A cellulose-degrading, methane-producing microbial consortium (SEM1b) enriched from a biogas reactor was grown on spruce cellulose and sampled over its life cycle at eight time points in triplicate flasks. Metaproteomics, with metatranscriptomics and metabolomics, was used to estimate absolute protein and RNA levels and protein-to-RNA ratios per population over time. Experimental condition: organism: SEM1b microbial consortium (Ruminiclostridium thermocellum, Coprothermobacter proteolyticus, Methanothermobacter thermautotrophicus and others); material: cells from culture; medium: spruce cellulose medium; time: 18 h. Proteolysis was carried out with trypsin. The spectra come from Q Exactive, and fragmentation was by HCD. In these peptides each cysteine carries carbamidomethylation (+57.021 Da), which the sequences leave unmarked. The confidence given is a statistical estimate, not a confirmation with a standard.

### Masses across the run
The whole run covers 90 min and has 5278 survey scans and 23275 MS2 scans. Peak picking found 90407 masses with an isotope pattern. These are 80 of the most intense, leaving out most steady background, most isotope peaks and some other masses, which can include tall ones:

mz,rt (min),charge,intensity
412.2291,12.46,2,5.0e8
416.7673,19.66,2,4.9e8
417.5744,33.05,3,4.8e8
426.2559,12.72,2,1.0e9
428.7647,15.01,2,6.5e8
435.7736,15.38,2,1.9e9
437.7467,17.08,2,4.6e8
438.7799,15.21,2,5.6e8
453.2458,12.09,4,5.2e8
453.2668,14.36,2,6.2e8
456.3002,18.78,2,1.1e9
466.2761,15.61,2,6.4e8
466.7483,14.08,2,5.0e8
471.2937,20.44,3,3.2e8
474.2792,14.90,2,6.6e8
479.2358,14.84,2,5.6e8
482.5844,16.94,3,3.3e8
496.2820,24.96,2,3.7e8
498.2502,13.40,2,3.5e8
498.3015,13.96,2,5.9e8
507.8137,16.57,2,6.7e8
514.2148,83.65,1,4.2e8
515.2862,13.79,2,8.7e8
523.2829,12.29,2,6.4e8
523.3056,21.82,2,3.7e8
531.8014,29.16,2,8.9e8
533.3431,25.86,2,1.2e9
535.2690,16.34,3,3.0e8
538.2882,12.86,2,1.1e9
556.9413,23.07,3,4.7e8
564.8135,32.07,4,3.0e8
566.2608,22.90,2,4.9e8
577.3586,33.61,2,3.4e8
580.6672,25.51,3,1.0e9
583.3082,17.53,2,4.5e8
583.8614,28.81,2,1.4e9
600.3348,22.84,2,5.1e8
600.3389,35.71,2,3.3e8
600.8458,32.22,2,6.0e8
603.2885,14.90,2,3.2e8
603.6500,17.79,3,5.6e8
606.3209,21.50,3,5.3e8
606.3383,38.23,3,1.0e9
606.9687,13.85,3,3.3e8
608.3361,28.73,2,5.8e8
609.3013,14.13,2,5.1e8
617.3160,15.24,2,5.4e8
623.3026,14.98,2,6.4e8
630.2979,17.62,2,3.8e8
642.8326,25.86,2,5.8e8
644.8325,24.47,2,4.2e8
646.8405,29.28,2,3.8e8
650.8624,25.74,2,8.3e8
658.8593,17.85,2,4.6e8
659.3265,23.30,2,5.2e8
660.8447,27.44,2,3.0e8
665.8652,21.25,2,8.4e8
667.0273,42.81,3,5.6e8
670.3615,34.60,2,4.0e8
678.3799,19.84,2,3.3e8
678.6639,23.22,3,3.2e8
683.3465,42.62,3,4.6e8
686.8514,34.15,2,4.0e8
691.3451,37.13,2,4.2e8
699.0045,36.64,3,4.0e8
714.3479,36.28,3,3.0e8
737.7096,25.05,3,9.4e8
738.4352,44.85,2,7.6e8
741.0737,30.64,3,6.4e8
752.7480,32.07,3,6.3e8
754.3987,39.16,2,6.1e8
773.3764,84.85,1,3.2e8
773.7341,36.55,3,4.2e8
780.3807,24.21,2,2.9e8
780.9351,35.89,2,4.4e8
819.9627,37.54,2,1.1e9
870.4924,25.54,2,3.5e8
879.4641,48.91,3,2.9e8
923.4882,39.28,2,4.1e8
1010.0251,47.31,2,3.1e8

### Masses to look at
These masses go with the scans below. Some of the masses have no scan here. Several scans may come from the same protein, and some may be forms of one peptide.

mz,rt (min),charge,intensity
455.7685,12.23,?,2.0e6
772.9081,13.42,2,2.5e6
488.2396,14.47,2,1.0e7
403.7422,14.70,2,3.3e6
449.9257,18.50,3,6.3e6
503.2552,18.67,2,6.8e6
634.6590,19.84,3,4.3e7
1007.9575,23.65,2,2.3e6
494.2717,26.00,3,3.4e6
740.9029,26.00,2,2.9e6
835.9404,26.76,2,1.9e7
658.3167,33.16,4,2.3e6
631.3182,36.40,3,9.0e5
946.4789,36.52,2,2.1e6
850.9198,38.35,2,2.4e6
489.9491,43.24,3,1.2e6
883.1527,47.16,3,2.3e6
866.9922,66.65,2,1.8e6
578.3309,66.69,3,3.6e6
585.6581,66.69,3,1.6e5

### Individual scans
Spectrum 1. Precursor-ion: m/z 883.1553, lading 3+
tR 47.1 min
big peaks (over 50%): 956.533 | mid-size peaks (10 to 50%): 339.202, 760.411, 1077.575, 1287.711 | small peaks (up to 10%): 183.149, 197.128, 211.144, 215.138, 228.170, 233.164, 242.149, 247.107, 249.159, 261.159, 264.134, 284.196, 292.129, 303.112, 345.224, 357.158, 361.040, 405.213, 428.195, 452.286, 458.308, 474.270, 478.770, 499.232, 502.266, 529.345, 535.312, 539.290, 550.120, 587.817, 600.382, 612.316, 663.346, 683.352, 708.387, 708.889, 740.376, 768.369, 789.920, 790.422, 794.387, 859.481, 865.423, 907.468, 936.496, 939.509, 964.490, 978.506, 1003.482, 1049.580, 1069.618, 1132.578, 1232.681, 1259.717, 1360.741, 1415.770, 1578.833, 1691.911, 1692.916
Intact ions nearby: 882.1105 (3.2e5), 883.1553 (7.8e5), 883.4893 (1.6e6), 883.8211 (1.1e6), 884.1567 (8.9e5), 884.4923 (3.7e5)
Fragment annotation:
345.224 y3 +AVR
458.308 y4 +L
529.345 y5 +A
600.382 y6 +A
760.411 y7 +C
859.481 y8 +V
956.533 y9 +P
478.770 y9++
1069.618 y10 +L
535.312 y10++
1232.681 y11 +Y
1360.741 y12 +Q
284.196 b3 +VAI
768.369 b7
865.423 b8 +P
964.490 b9 +V
1077.575 b10 +I
539.290 b10++
587.817 b11++ +P
1287.711 b12 +I
1415.770 b13 +Q
708.387 b13++
1578.833 b14 +Y
789.920 b14++
1691.911 b15 +L
939.509 y9-NH3
740.376 a7
936.496 a9
1049.580 a10
1259.717 a12
183.149 IP-CO internal
197.128 PV internal
211.144 IP internal
242.149 IQ internal
264.134 QY-CO internal
292.129 QY internal
303.112 CAA internal
339.202 PIQ internal
357.158 PVC internal
405.213 IQY internal
428.195 PVCA internal
452.286 IPIQ internal
499.232 PVCAA internal
502.266 PIQY internal
612.316 PVCAAL internal
708.889 b13++ 13C
790.422 b14++ 13C
1692.916 b15 13C
Best candidate: VAIMTDHPVIPIQYLPVCAALAVR 99%
From: Amidohydrolase (TEPIRE1_0538, F4LVB2, Tepidanaerobacter acetatoxydans)

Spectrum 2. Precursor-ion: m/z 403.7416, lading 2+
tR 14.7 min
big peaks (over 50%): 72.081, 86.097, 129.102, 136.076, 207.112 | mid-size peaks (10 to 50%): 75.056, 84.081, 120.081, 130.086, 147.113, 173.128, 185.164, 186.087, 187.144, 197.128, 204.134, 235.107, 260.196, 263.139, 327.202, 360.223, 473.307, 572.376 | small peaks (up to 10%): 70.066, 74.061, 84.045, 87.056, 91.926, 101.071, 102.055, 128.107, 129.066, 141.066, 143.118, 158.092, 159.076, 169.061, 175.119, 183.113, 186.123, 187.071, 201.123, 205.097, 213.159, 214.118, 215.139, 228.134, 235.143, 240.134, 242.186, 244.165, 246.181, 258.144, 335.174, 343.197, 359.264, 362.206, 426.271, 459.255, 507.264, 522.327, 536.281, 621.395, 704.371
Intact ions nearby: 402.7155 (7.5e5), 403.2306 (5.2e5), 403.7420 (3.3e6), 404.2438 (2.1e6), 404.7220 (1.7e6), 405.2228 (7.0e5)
Fragment annotation:
147.113 y1 +K
246.181 y2 +V
360.223 y3 +N
473.307 y4 +L
572.376 y5 +V
235.107 b2 +AY
129.102 y1-H2O
130.086 y1-NH3
343.197 y3-NH3
207.112 a2
185.164 VL-CO internal
186.123 NV-CO internal
213.159 VL internal
214.118 NV internal
228.134 LN internal
235.143 YV-CO internal
263.139 YV internal
327.202 VLN internal
426.271 VLNV internal
72.081 V immonium
84.081 K-NH3 immonium
86.097 L/I immonium
87.056 N immonium
136.076 Y immonium
Best candidate: AYVLNVK 85%
From: Transcription termination/antitermination protein NusA (nusA, L7VMW8, Thermoclostridium stercorarium)

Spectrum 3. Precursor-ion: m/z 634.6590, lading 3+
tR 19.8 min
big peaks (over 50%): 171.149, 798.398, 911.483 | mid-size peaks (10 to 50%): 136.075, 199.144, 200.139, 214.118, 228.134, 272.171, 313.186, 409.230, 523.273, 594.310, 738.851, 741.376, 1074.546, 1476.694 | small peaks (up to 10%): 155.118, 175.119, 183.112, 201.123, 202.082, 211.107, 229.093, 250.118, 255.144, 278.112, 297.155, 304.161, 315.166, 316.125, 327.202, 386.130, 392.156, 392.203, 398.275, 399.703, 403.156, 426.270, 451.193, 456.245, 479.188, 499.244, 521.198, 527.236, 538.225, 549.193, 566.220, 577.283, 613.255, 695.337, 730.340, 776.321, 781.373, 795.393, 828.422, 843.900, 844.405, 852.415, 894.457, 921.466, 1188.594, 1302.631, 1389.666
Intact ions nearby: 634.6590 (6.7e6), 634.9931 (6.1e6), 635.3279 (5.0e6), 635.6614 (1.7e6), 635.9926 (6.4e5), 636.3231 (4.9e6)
Fragment annotation: nothing assigned
Best candidate: no confident match

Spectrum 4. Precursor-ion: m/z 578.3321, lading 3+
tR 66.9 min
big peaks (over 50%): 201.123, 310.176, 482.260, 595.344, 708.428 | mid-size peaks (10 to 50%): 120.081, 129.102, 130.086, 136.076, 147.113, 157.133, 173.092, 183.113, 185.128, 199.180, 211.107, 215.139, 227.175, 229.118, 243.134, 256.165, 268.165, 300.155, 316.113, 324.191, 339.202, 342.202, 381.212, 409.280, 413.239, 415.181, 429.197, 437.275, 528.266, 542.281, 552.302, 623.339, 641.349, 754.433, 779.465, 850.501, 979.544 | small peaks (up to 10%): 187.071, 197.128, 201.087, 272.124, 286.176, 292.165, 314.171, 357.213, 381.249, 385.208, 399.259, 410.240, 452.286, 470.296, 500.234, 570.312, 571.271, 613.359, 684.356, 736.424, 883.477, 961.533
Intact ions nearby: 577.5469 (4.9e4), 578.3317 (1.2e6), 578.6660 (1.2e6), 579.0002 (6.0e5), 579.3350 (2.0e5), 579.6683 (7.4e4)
Fragment annotation:
147.113 y1 +K
310.176 y2 +Y
381.212 y3 +A
482.260 y4 +T
595.344 y5 +I
708.428 y6 +L
779.465 y7 +A
850.501 y8 +A
979.544 y9 +E
229.118 b2 +EV
342.202 b3 +L
570.312 b5 +ID
641.349 b6 +A
754.433 b7 +I
883.477 b8 +E
129.102 y1-H2O
130.086 y1-NH3
292.165 y2-H2O
961.533 y9-H2O
211.107 b2-H2O
324.191 b3-H2O
437.275 b4-H2O
552.302 b5-H2O
623.339 b6-H2O
736.424 b7-H2O
201.123 a2
157.133 AI-CO internal
173.092 TA internal
185.128 AI internal
187.071 DA internal
197.128 IT-H2O internal
199.180 LI-CO internal
201.087 EA internal
215.139 IT internal
227.175 LI internal
243.134 IE internal
256.165 AAL internal
268.165 ITA-H2O internal
272.124 EAA internal
286.176 ITA internal
300.155 IDA internal
314.171 AIE internal
385.208 AIEA internal
399.259 ALIT internal
413.239 LIDA internal
429.197 DAIE internal
136.076 Y immonium
Best candidate: EVLIDAIEAALITAYK 99%
From: Transcription termination/antitermination protein NusA (nusA, L7VMW8, Thermoclostridium stercorarium)

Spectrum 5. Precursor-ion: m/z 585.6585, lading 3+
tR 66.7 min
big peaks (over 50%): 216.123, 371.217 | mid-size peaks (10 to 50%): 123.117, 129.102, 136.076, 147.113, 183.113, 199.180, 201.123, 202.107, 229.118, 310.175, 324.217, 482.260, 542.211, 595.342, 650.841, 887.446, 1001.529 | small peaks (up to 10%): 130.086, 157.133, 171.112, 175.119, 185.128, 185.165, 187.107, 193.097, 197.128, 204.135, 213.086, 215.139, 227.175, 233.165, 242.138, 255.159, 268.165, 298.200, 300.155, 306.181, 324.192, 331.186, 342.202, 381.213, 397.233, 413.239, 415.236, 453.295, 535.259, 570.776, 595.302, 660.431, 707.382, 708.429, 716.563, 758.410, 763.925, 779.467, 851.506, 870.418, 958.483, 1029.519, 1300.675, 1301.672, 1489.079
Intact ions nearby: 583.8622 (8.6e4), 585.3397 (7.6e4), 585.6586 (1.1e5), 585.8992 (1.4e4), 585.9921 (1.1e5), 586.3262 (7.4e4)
Compared with scan 4, this peptide measures about 21.98 Da heavier. Shared peaks include scan 4's b3, y1, y2, y3, y4, y5, y6 and y7. Shifted by that mass: scan 4's y9 to 1001.529.
Fragment annotation:
147.113 y1 +K
310.175 y2 +Y
381.213 y3 +A
482.260 y4 +T
595.342 y5 +I
708.429 y6 +L
779.467 y7 +A
1001.529 y9 +E[Cation:Na]A
1300.675 y12 +DAI
650.841 y12++
707.382 y13++ +I
763.925 y14++ +L
229.118 b2 +EV
342.202 b3 +L
129.102 y1-H2O
130.086 y1-NH3
324.192 b3-H2O
887.446 b8-H2O
958.483 b9-H2O
1029.519 b10-H2O
201.123 a2
300.155 IDA internal
413.239 LIDA internal
136.076 Y immonium
Best candidate: EVLIDAIEAALITAYK plus a sodium ion in place of a proton (+21.982 Da), site not determined 90%
From: Transcription termination/antitermination protein NusA (nusA, L7VMW8, Thermoclostridium stercorarium)

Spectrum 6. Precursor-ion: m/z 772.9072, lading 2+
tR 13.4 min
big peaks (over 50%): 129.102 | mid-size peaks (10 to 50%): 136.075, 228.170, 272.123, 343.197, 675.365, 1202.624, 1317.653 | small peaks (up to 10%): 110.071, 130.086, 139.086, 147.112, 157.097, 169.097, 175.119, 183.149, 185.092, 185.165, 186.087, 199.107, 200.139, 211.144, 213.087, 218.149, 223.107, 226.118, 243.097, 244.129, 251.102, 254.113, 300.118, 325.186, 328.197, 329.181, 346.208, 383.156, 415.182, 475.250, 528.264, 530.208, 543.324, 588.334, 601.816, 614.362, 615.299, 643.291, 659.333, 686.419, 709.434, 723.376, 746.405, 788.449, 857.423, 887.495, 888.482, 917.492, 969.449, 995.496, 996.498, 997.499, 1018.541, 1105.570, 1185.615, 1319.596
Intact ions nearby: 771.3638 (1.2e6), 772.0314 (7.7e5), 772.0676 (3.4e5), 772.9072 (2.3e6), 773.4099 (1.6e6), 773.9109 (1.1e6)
Fragment annotation:
147.112 y1 +K
218.149 y2 +A
346.208 y3 +Q
475.250 y4 +E
588.334 y5 +L
675.365 y6 +S
788.449 y7 +L
917.492 y8 +E
1018.541 y9 +T
1202.624 y11 +P[Oxidation]A
601.816 y11++
1317.653 y12 +D
659.333 y12++
723.376 y13++ +K
228.170 b2 +VK
343.197 b3 +D
129.102 y1-H2O
130.086 y1-NH3
200.139 y2-H2O
328.197 y3-H2O
329.181 y3-NH3
211.144 b2-NH3
325.186 b3-H2O
157.097 P[Oxidation]A-CO internal
185.092 P[Oxidation]A internal
244.129 KD internal
300.118 DP[Oxidation]A internal
415.182 P[Oxidation]ATE internal
528.264 P[Oxidation]ATEL internal
615.299 P[Oxidation]ATELS internal
Best candidate: VKDP[Oxidation]ATELSLEQAK 55%
From: Transcription termination/antitermination protein NusA (nusA, L7VMW8, Thermoclostridium stercorarium), if the peptide is right

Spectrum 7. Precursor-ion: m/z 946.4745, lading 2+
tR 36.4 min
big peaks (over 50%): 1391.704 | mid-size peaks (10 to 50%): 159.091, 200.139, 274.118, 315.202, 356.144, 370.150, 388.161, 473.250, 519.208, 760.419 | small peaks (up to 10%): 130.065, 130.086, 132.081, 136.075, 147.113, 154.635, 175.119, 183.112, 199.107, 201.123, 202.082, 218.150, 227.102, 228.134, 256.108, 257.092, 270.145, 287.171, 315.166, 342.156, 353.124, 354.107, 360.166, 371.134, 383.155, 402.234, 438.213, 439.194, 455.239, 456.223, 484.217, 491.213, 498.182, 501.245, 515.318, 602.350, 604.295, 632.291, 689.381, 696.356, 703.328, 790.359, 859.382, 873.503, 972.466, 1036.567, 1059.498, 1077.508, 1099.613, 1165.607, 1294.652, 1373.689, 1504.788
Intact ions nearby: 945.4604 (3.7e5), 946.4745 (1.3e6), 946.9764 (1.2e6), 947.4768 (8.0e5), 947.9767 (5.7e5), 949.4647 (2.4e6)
Fragment annotation: nothing assigned
Best candidate: unknown

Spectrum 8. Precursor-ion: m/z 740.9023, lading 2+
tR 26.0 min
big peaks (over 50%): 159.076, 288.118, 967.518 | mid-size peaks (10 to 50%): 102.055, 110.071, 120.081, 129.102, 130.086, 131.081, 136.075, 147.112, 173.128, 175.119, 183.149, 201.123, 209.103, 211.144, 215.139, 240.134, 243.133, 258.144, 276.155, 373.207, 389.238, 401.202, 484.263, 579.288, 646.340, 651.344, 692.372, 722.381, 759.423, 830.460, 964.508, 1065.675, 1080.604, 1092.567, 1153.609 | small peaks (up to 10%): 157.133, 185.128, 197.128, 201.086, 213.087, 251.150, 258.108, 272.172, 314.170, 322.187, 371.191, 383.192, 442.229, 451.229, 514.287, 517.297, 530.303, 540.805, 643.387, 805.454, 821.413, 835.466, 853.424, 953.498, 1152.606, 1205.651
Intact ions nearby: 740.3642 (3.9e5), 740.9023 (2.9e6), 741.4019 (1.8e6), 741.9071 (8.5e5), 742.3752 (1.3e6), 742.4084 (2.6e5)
Fragment annotation:
147.112 y1 +K
276.155 y2 +E
389.238 y3 +I
517.297 y4 +Q
646.340 y5 +E
759.423 y6 +L
830.460 y7 +A
967.518 y8 +H
484.263 y8++
1080.604 y9 +I
540.805 y9++
159.076 b2 +SA
288.118 b3 +E
401.202 b4 +L
514.287 b5 +I
651.344 b6 +H
722.381 b7 +A
835.466 b8 +L
964.508 b9 +E
1092.567 b10 +Q
1205.651 b11 +I
129.102 y1-H2O
130.086 y1-NH3
258.144 y2-H2O
383.192 b4-H2O
131.081 a2
373.207 a4
157.133 AL-CO internal
185.128 AL internal
201.086 AE internal
209.103 HA internal
215.139 EL-CO internal
243.133 EL internal
251.150 IH internal
258.108 EQ internal
314.170 AEL internal
322.187 IHA internal
371.191 LEQ internal
442.229 ALEQ internal
451.229 HALE internal
102.055 E immonium
110.071 H immonium
Best candidate: SAELIHALEQIEK 99%
From: Transcription termination/antitermination protein NusA (nusA, L7VMW8, Thermoclostridium stercorarium)

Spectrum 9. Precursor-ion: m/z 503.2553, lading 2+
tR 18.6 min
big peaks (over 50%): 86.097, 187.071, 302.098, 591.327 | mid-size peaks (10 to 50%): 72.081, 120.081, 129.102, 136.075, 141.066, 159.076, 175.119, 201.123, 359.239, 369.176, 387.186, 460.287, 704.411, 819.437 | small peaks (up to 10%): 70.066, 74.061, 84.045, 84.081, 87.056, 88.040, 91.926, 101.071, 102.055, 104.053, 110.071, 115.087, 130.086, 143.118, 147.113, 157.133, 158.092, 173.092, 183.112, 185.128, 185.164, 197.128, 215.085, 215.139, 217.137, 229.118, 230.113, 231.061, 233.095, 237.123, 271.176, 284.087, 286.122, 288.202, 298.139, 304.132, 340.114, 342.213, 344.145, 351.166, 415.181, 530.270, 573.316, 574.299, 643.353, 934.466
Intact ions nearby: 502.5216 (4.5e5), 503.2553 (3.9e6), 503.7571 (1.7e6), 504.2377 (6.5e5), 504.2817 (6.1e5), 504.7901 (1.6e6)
Fragment annotation: nothing assigned
Best candidate: no reliable match

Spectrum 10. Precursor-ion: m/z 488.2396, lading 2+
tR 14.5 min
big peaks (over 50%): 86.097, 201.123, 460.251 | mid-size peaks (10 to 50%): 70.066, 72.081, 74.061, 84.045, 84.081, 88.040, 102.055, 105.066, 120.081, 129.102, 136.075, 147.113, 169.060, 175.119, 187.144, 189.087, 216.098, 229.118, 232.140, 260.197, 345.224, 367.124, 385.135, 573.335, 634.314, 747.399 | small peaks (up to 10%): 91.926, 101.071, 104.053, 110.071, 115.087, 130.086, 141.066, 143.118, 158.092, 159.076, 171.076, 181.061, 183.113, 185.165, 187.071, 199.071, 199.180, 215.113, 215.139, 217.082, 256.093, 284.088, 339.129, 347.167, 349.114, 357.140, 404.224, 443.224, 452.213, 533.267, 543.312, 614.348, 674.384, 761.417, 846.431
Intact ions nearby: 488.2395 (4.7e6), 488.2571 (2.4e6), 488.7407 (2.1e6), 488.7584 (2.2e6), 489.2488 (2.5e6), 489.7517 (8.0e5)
Fragment annotation:
175.119 y1 +R
232.140 y2 +G
345.224 y3 +L
460.251 y4 +D
573.335 y5 +L
674.384 y6 +T
846.431 y8 +GD
187.071 b2 +EG
158.092 y1-NH3
215.113 y2-NH3
443.224 y4-NH3
169.060 b2-H2O
284.088 b3-H2O
385.135 b4-H2O
102.055 a1
159.076 a2
187.144 TL-CO internal
189.087 DT-CO internal
199.071 DT-H2O internal
215.139 TL internal
217.082 DT internal
74.061 T immonium
84.045 E-H2O immonium
86.097 L/I immonium
88.040 D immonium
Best candidate: EGDTLDLGR 99%
From: Anaerobic nitric oxide reductase flavorubredoxin NorV (norV, L7VTC7, Thermoclostridium stercorarium)
Probably co-isolated: DLLTEQTR [z=2] - b2 229.118, y3 404.224, y4 533.267, y5 634.314, y6 747.399

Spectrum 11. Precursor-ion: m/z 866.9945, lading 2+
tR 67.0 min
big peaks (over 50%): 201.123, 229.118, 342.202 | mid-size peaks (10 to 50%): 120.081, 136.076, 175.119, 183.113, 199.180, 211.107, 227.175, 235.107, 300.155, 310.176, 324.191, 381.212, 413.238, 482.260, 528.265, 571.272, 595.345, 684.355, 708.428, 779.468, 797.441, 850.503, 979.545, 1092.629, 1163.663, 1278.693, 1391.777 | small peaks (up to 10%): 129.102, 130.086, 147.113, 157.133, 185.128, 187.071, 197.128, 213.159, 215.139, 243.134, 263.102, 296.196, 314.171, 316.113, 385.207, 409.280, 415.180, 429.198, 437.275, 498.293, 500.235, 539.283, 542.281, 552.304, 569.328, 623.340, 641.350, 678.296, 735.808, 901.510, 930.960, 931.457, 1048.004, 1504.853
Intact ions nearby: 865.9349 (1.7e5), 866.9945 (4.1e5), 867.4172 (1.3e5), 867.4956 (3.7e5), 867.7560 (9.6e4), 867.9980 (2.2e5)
The same neutral mass as scan 4, at another charge and at about the same time. Shared peaks include that scan's y2, y3, y4, y5, y6, y7, y8 and y9.
Fragment annotation:
147.113 y1 +K
310.176 y2 +Y
381.212 y3 +A
482.260 y4 +T
595.345 y5 +I
708.428 y6 +L
779.468 y7 +A
850.503 y8 +A
979.545 y9 +E
1092.629 y10 +I
1163.663 y11 +A
1278.693 y12 +D
1391.777 y13 +I
1504.853 y14 +L
229.118 b2 +EV
342.202 b3 +L
641.350 b6 +IDA
129.102 y1-H2O
130.086 y1-NH3
211.107 b2-H2O
324.191 b3-H2O
437.275 b4-H2O
552.304 b5-H2O
623.340 b6-H2O
201.123 a2
157.133 AI-CO internal
185.128 AI internal
187.071 DA internal
197.128 IT-H2O internal
199.180 LI-CO internal
213.159 VL internal
215.139 IT internal
227.175 LI internal
235.107 AY internal
243.134 IE internal
300.155 IDA internal
314.171 AIE internal
385.207 AIEA internal
413.238 LIDA internal
429.198 DAIE internal
136.076 Y immonium
Best candidate: EVLIDAIEAALITAYK 99%
From: Transcription termination/antitermination protein NusA (nusA, L7VMW8, Thermoclostridium stercorarium)

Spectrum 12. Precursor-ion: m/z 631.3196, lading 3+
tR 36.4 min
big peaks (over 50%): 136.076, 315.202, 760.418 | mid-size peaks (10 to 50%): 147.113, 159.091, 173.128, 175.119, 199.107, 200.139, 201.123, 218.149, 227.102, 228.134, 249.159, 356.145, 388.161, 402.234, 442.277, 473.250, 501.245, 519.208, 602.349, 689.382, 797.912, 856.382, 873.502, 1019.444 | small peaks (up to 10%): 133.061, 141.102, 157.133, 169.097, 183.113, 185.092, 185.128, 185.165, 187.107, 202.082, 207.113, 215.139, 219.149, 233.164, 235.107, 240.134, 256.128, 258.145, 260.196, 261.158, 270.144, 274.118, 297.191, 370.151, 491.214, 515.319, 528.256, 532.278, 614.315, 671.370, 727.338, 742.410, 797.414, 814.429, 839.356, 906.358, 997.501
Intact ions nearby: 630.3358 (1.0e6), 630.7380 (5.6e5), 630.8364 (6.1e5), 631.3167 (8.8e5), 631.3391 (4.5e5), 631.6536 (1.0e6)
Fragment annotation:
147.113 y1 +K
218.149 y2 +A
315.202 y3 +P
402.234 y4 +S
515.319 y5 +L
602.349 y6 +S
689.382 y7 +S
760.418 y8 +A
873.502 y9 +I
274.118 b2 +WS
388.161 b3 +N
727.338 b6 +VPE[Methyl]
856.382 b7 +E
1019.444 b8 +Y
200.139 y2-H2O
201.123 y2-NH3
297.191 y3-H2O
249.159 y5-H2O++
671.370 y7-H2O
742.410 y8-H2O
370.151 b3-H2O
839.356 b7-NH3
141.102 PA-CO internal
157.133 IA-CO internal
169.097 PA internal
185.092 SP internal
185.128 IA internal
202.082 SN internal
256.128 SPA internal
136.076 Y immonium
159.091 W immonium
Best candidate: WSNVPE[Methyl]EYIASSLSPAK 40% / WSNVPEE[Methyl]YIASSLSPAK 10%
Localization is not certain.
From: Transcription termination/antitermination protein NusA (nusA, L7VMW8, Thermoclostridium stercorarium), if the peptide is right

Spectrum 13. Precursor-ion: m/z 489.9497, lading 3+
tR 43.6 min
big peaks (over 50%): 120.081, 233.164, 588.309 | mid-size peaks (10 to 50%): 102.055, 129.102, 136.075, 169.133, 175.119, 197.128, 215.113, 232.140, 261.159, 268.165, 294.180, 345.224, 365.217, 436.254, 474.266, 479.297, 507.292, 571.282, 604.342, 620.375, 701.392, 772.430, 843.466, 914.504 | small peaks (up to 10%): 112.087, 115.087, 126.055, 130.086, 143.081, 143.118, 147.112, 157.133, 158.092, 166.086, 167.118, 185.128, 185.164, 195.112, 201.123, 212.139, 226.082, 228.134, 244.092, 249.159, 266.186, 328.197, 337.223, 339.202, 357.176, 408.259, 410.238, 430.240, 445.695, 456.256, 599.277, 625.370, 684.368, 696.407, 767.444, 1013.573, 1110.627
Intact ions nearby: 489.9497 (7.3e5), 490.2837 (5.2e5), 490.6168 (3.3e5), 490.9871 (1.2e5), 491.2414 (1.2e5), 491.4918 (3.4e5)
Fragment annotation:
175.119 y1 +R
232.140 y2 +G
345.224 y3 +I
474.266 y4 +E
588.309 y5 +N
701.392 y6 +L
772.430 y7 +A
843.466 y8 +A
914.504 y9 +A
1013.573 y10 +V
507.292 y10++
1110.627 y11 +P
604.342 y12++ +P
261.159 b2 +LF
625.370 b6
696.407 b7 +A
767.444 b8 +A
158.092 y1-NH3
215.113 y2-NH3
328.197 y3-NH3
456.256 y4-H2O
571.282 y5-NH3
684.368 y6-NH3
233.164 a2
115.087 AA-CO internal
143.081 AA internal
157.133 AL-CO internal
167.118 PP-CO internal
169.133 PV-CO internal
185.128 AL internal
195.112 PP internal
197.128 PV internal
226.082 NE-H2O internal
228.134 LN internal
244.092 NE internal
268.165 PVA internal
294.180 PPV internal
339.202 PVAA internal
357.176 LNE internal
365.217 PPVA internal
410.238 PVAAA internal
436.254 PPVAA internal
102.055 E immonium
112.087 R-NH3 immonium
120.081 F immonium
Best candidate: LFPPVAAALNEIGR 99%
From: Anaerobic nitric oxide reductase flavorubredoxin NorV (norV, L7VTC7, Thermoclostridium stercorarium)

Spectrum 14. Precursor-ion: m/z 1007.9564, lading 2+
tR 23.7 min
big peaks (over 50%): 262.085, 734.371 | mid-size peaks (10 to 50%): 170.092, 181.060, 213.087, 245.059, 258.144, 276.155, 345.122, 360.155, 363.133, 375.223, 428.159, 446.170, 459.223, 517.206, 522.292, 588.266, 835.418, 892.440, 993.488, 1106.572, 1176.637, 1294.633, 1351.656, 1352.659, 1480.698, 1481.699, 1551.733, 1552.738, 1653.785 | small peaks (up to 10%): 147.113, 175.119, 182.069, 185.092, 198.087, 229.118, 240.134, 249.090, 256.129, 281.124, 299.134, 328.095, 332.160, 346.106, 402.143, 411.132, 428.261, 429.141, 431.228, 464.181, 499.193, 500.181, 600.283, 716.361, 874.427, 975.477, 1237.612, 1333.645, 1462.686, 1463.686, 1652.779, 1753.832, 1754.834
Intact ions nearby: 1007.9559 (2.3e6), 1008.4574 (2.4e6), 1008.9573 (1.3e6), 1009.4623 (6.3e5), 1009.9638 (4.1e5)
Fragment annotation: nothing assigned
Best candidate: no peptide assigned

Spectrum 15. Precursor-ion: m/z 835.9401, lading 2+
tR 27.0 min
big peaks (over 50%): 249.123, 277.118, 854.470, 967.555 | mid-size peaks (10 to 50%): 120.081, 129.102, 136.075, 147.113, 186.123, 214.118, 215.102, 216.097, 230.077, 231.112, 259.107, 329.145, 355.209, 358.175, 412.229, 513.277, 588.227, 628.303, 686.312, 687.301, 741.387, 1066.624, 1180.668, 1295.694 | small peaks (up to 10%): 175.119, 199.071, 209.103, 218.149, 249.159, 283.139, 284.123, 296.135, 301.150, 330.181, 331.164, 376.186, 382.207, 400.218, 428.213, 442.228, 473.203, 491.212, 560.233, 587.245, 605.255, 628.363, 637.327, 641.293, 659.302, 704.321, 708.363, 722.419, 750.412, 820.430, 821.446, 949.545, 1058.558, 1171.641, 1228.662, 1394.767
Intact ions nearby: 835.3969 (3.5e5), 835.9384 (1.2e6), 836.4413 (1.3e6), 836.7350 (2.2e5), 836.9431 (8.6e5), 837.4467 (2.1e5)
Fragment annotation: nothing assigned
Best candidate: no confident match

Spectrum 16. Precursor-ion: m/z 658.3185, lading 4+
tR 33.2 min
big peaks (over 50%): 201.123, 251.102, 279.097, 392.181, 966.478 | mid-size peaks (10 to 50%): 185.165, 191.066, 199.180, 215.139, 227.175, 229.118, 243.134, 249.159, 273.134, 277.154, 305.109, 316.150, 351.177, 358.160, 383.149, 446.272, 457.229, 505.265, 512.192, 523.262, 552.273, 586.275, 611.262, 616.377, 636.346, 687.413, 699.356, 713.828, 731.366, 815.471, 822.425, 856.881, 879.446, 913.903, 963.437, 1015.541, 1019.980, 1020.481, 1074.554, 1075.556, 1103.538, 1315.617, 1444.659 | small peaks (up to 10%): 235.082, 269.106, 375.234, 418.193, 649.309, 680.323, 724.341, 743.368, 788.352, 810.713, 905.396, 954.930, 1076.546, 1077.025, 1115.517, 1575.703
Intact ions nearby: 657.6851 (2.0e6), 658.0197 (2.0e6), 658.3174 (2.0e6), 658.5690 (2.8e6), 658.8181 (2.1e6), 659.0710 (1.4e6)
Fragment annotation:
523.262 y4
636.346 y5 +I
822.425 y6 +W
879.446 y7 +G
966.478 y8 +S
1103.538 y9 +H
552.273 y9++
1444.659 y12 +EPD
1575.703 y13 +M
788.352 y13++
856.881 y14++ +H
913.903 y15++ +N
963.437 y16++ +V
1019.980 y17++ +I
680.323 y17+++
810.713 y20+++ +DYL
201.123 b2 +SI
316.150 b3 +D
713.828 y12-H2O++
905.396 y15-NH3++
954.930 y16-NH3++
649.309 b11-H2O++
1315.617 precursor++
351.177 VNH internal
383.149 NHM internal
392.181 IDY internal
505.265 IDYL internal
512.192 NHME internal
1020.481 y17++ 13C
Best candidate: SIDYLIVNHMEPDHSGWISNFR 99%
From: Anaerobic nitric oxide reductase flavorubredoxin NorV (norV, L7VTC7, Thermoclostridium stercorarium)

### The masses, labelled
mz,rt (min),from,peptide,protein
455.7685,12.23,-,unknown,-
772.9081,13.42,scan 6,VKDP[Oxidation]ATELSLEQAK (uncertain),"nusA, if the peptide is right"
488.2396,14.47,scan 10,EGDTLDLGR,norV
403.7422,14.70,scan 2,AYVLNVK,nusA
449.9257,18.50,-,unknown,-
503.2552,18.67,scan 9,unknown,-
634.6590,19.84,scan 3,unknown,-
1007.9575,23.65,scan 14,unknown,-
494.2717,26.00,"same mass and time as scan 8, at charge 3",SAELIHALEQIEK,nusA
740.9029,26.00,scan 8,SAELIHALEQIEK,nusA
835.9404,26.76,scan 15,unknown,-
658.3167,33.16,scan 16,SIDYLIVNHMEPDHSGWISNFR,norV
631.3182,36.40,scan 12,WSNVPE[Methyl]EYIASSLSPAK (only a guess),"nusA, if the peptide is right"
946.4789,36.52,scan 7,unknown,-
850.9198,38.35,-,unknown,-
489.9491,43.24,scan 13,LFPPVAAALNEIGR,norV
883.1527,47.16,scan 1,VAIMTDHPVIPIQYLPVCAALAVR,Amidohydrolase (F4LVB2)
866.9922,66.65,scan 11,EVLIDAIEAALITAYK,nusA
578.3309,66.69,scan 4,EVLIDAIEAALITAYK,nusA
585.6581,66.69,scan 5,EVLIDAIEAALITAYK + a sodium ion in place of a proton (+21.982 Da) (site open),nusA

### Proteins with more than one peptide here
- Scans 2, 4, 5, 8 and 11: 3 peptides of Transcription termination/antitermination protein NusA (nusA, L7VMW8, Thermoclostridium stercorarium). These scans cover residues 2-14, 21-36 and 180-186 of its 377 residues. Scans 6 and 12 may belong here too.
- Scans 10, 13 and 16: 3 peptides of Anaerobic nitric oxide reductase flavorubredoxin NorV (norV, L7VTC7, Thermoclostridium stercorarium). These scans cover residues 73-94, 126-134 and 322-335 of its 407 residues.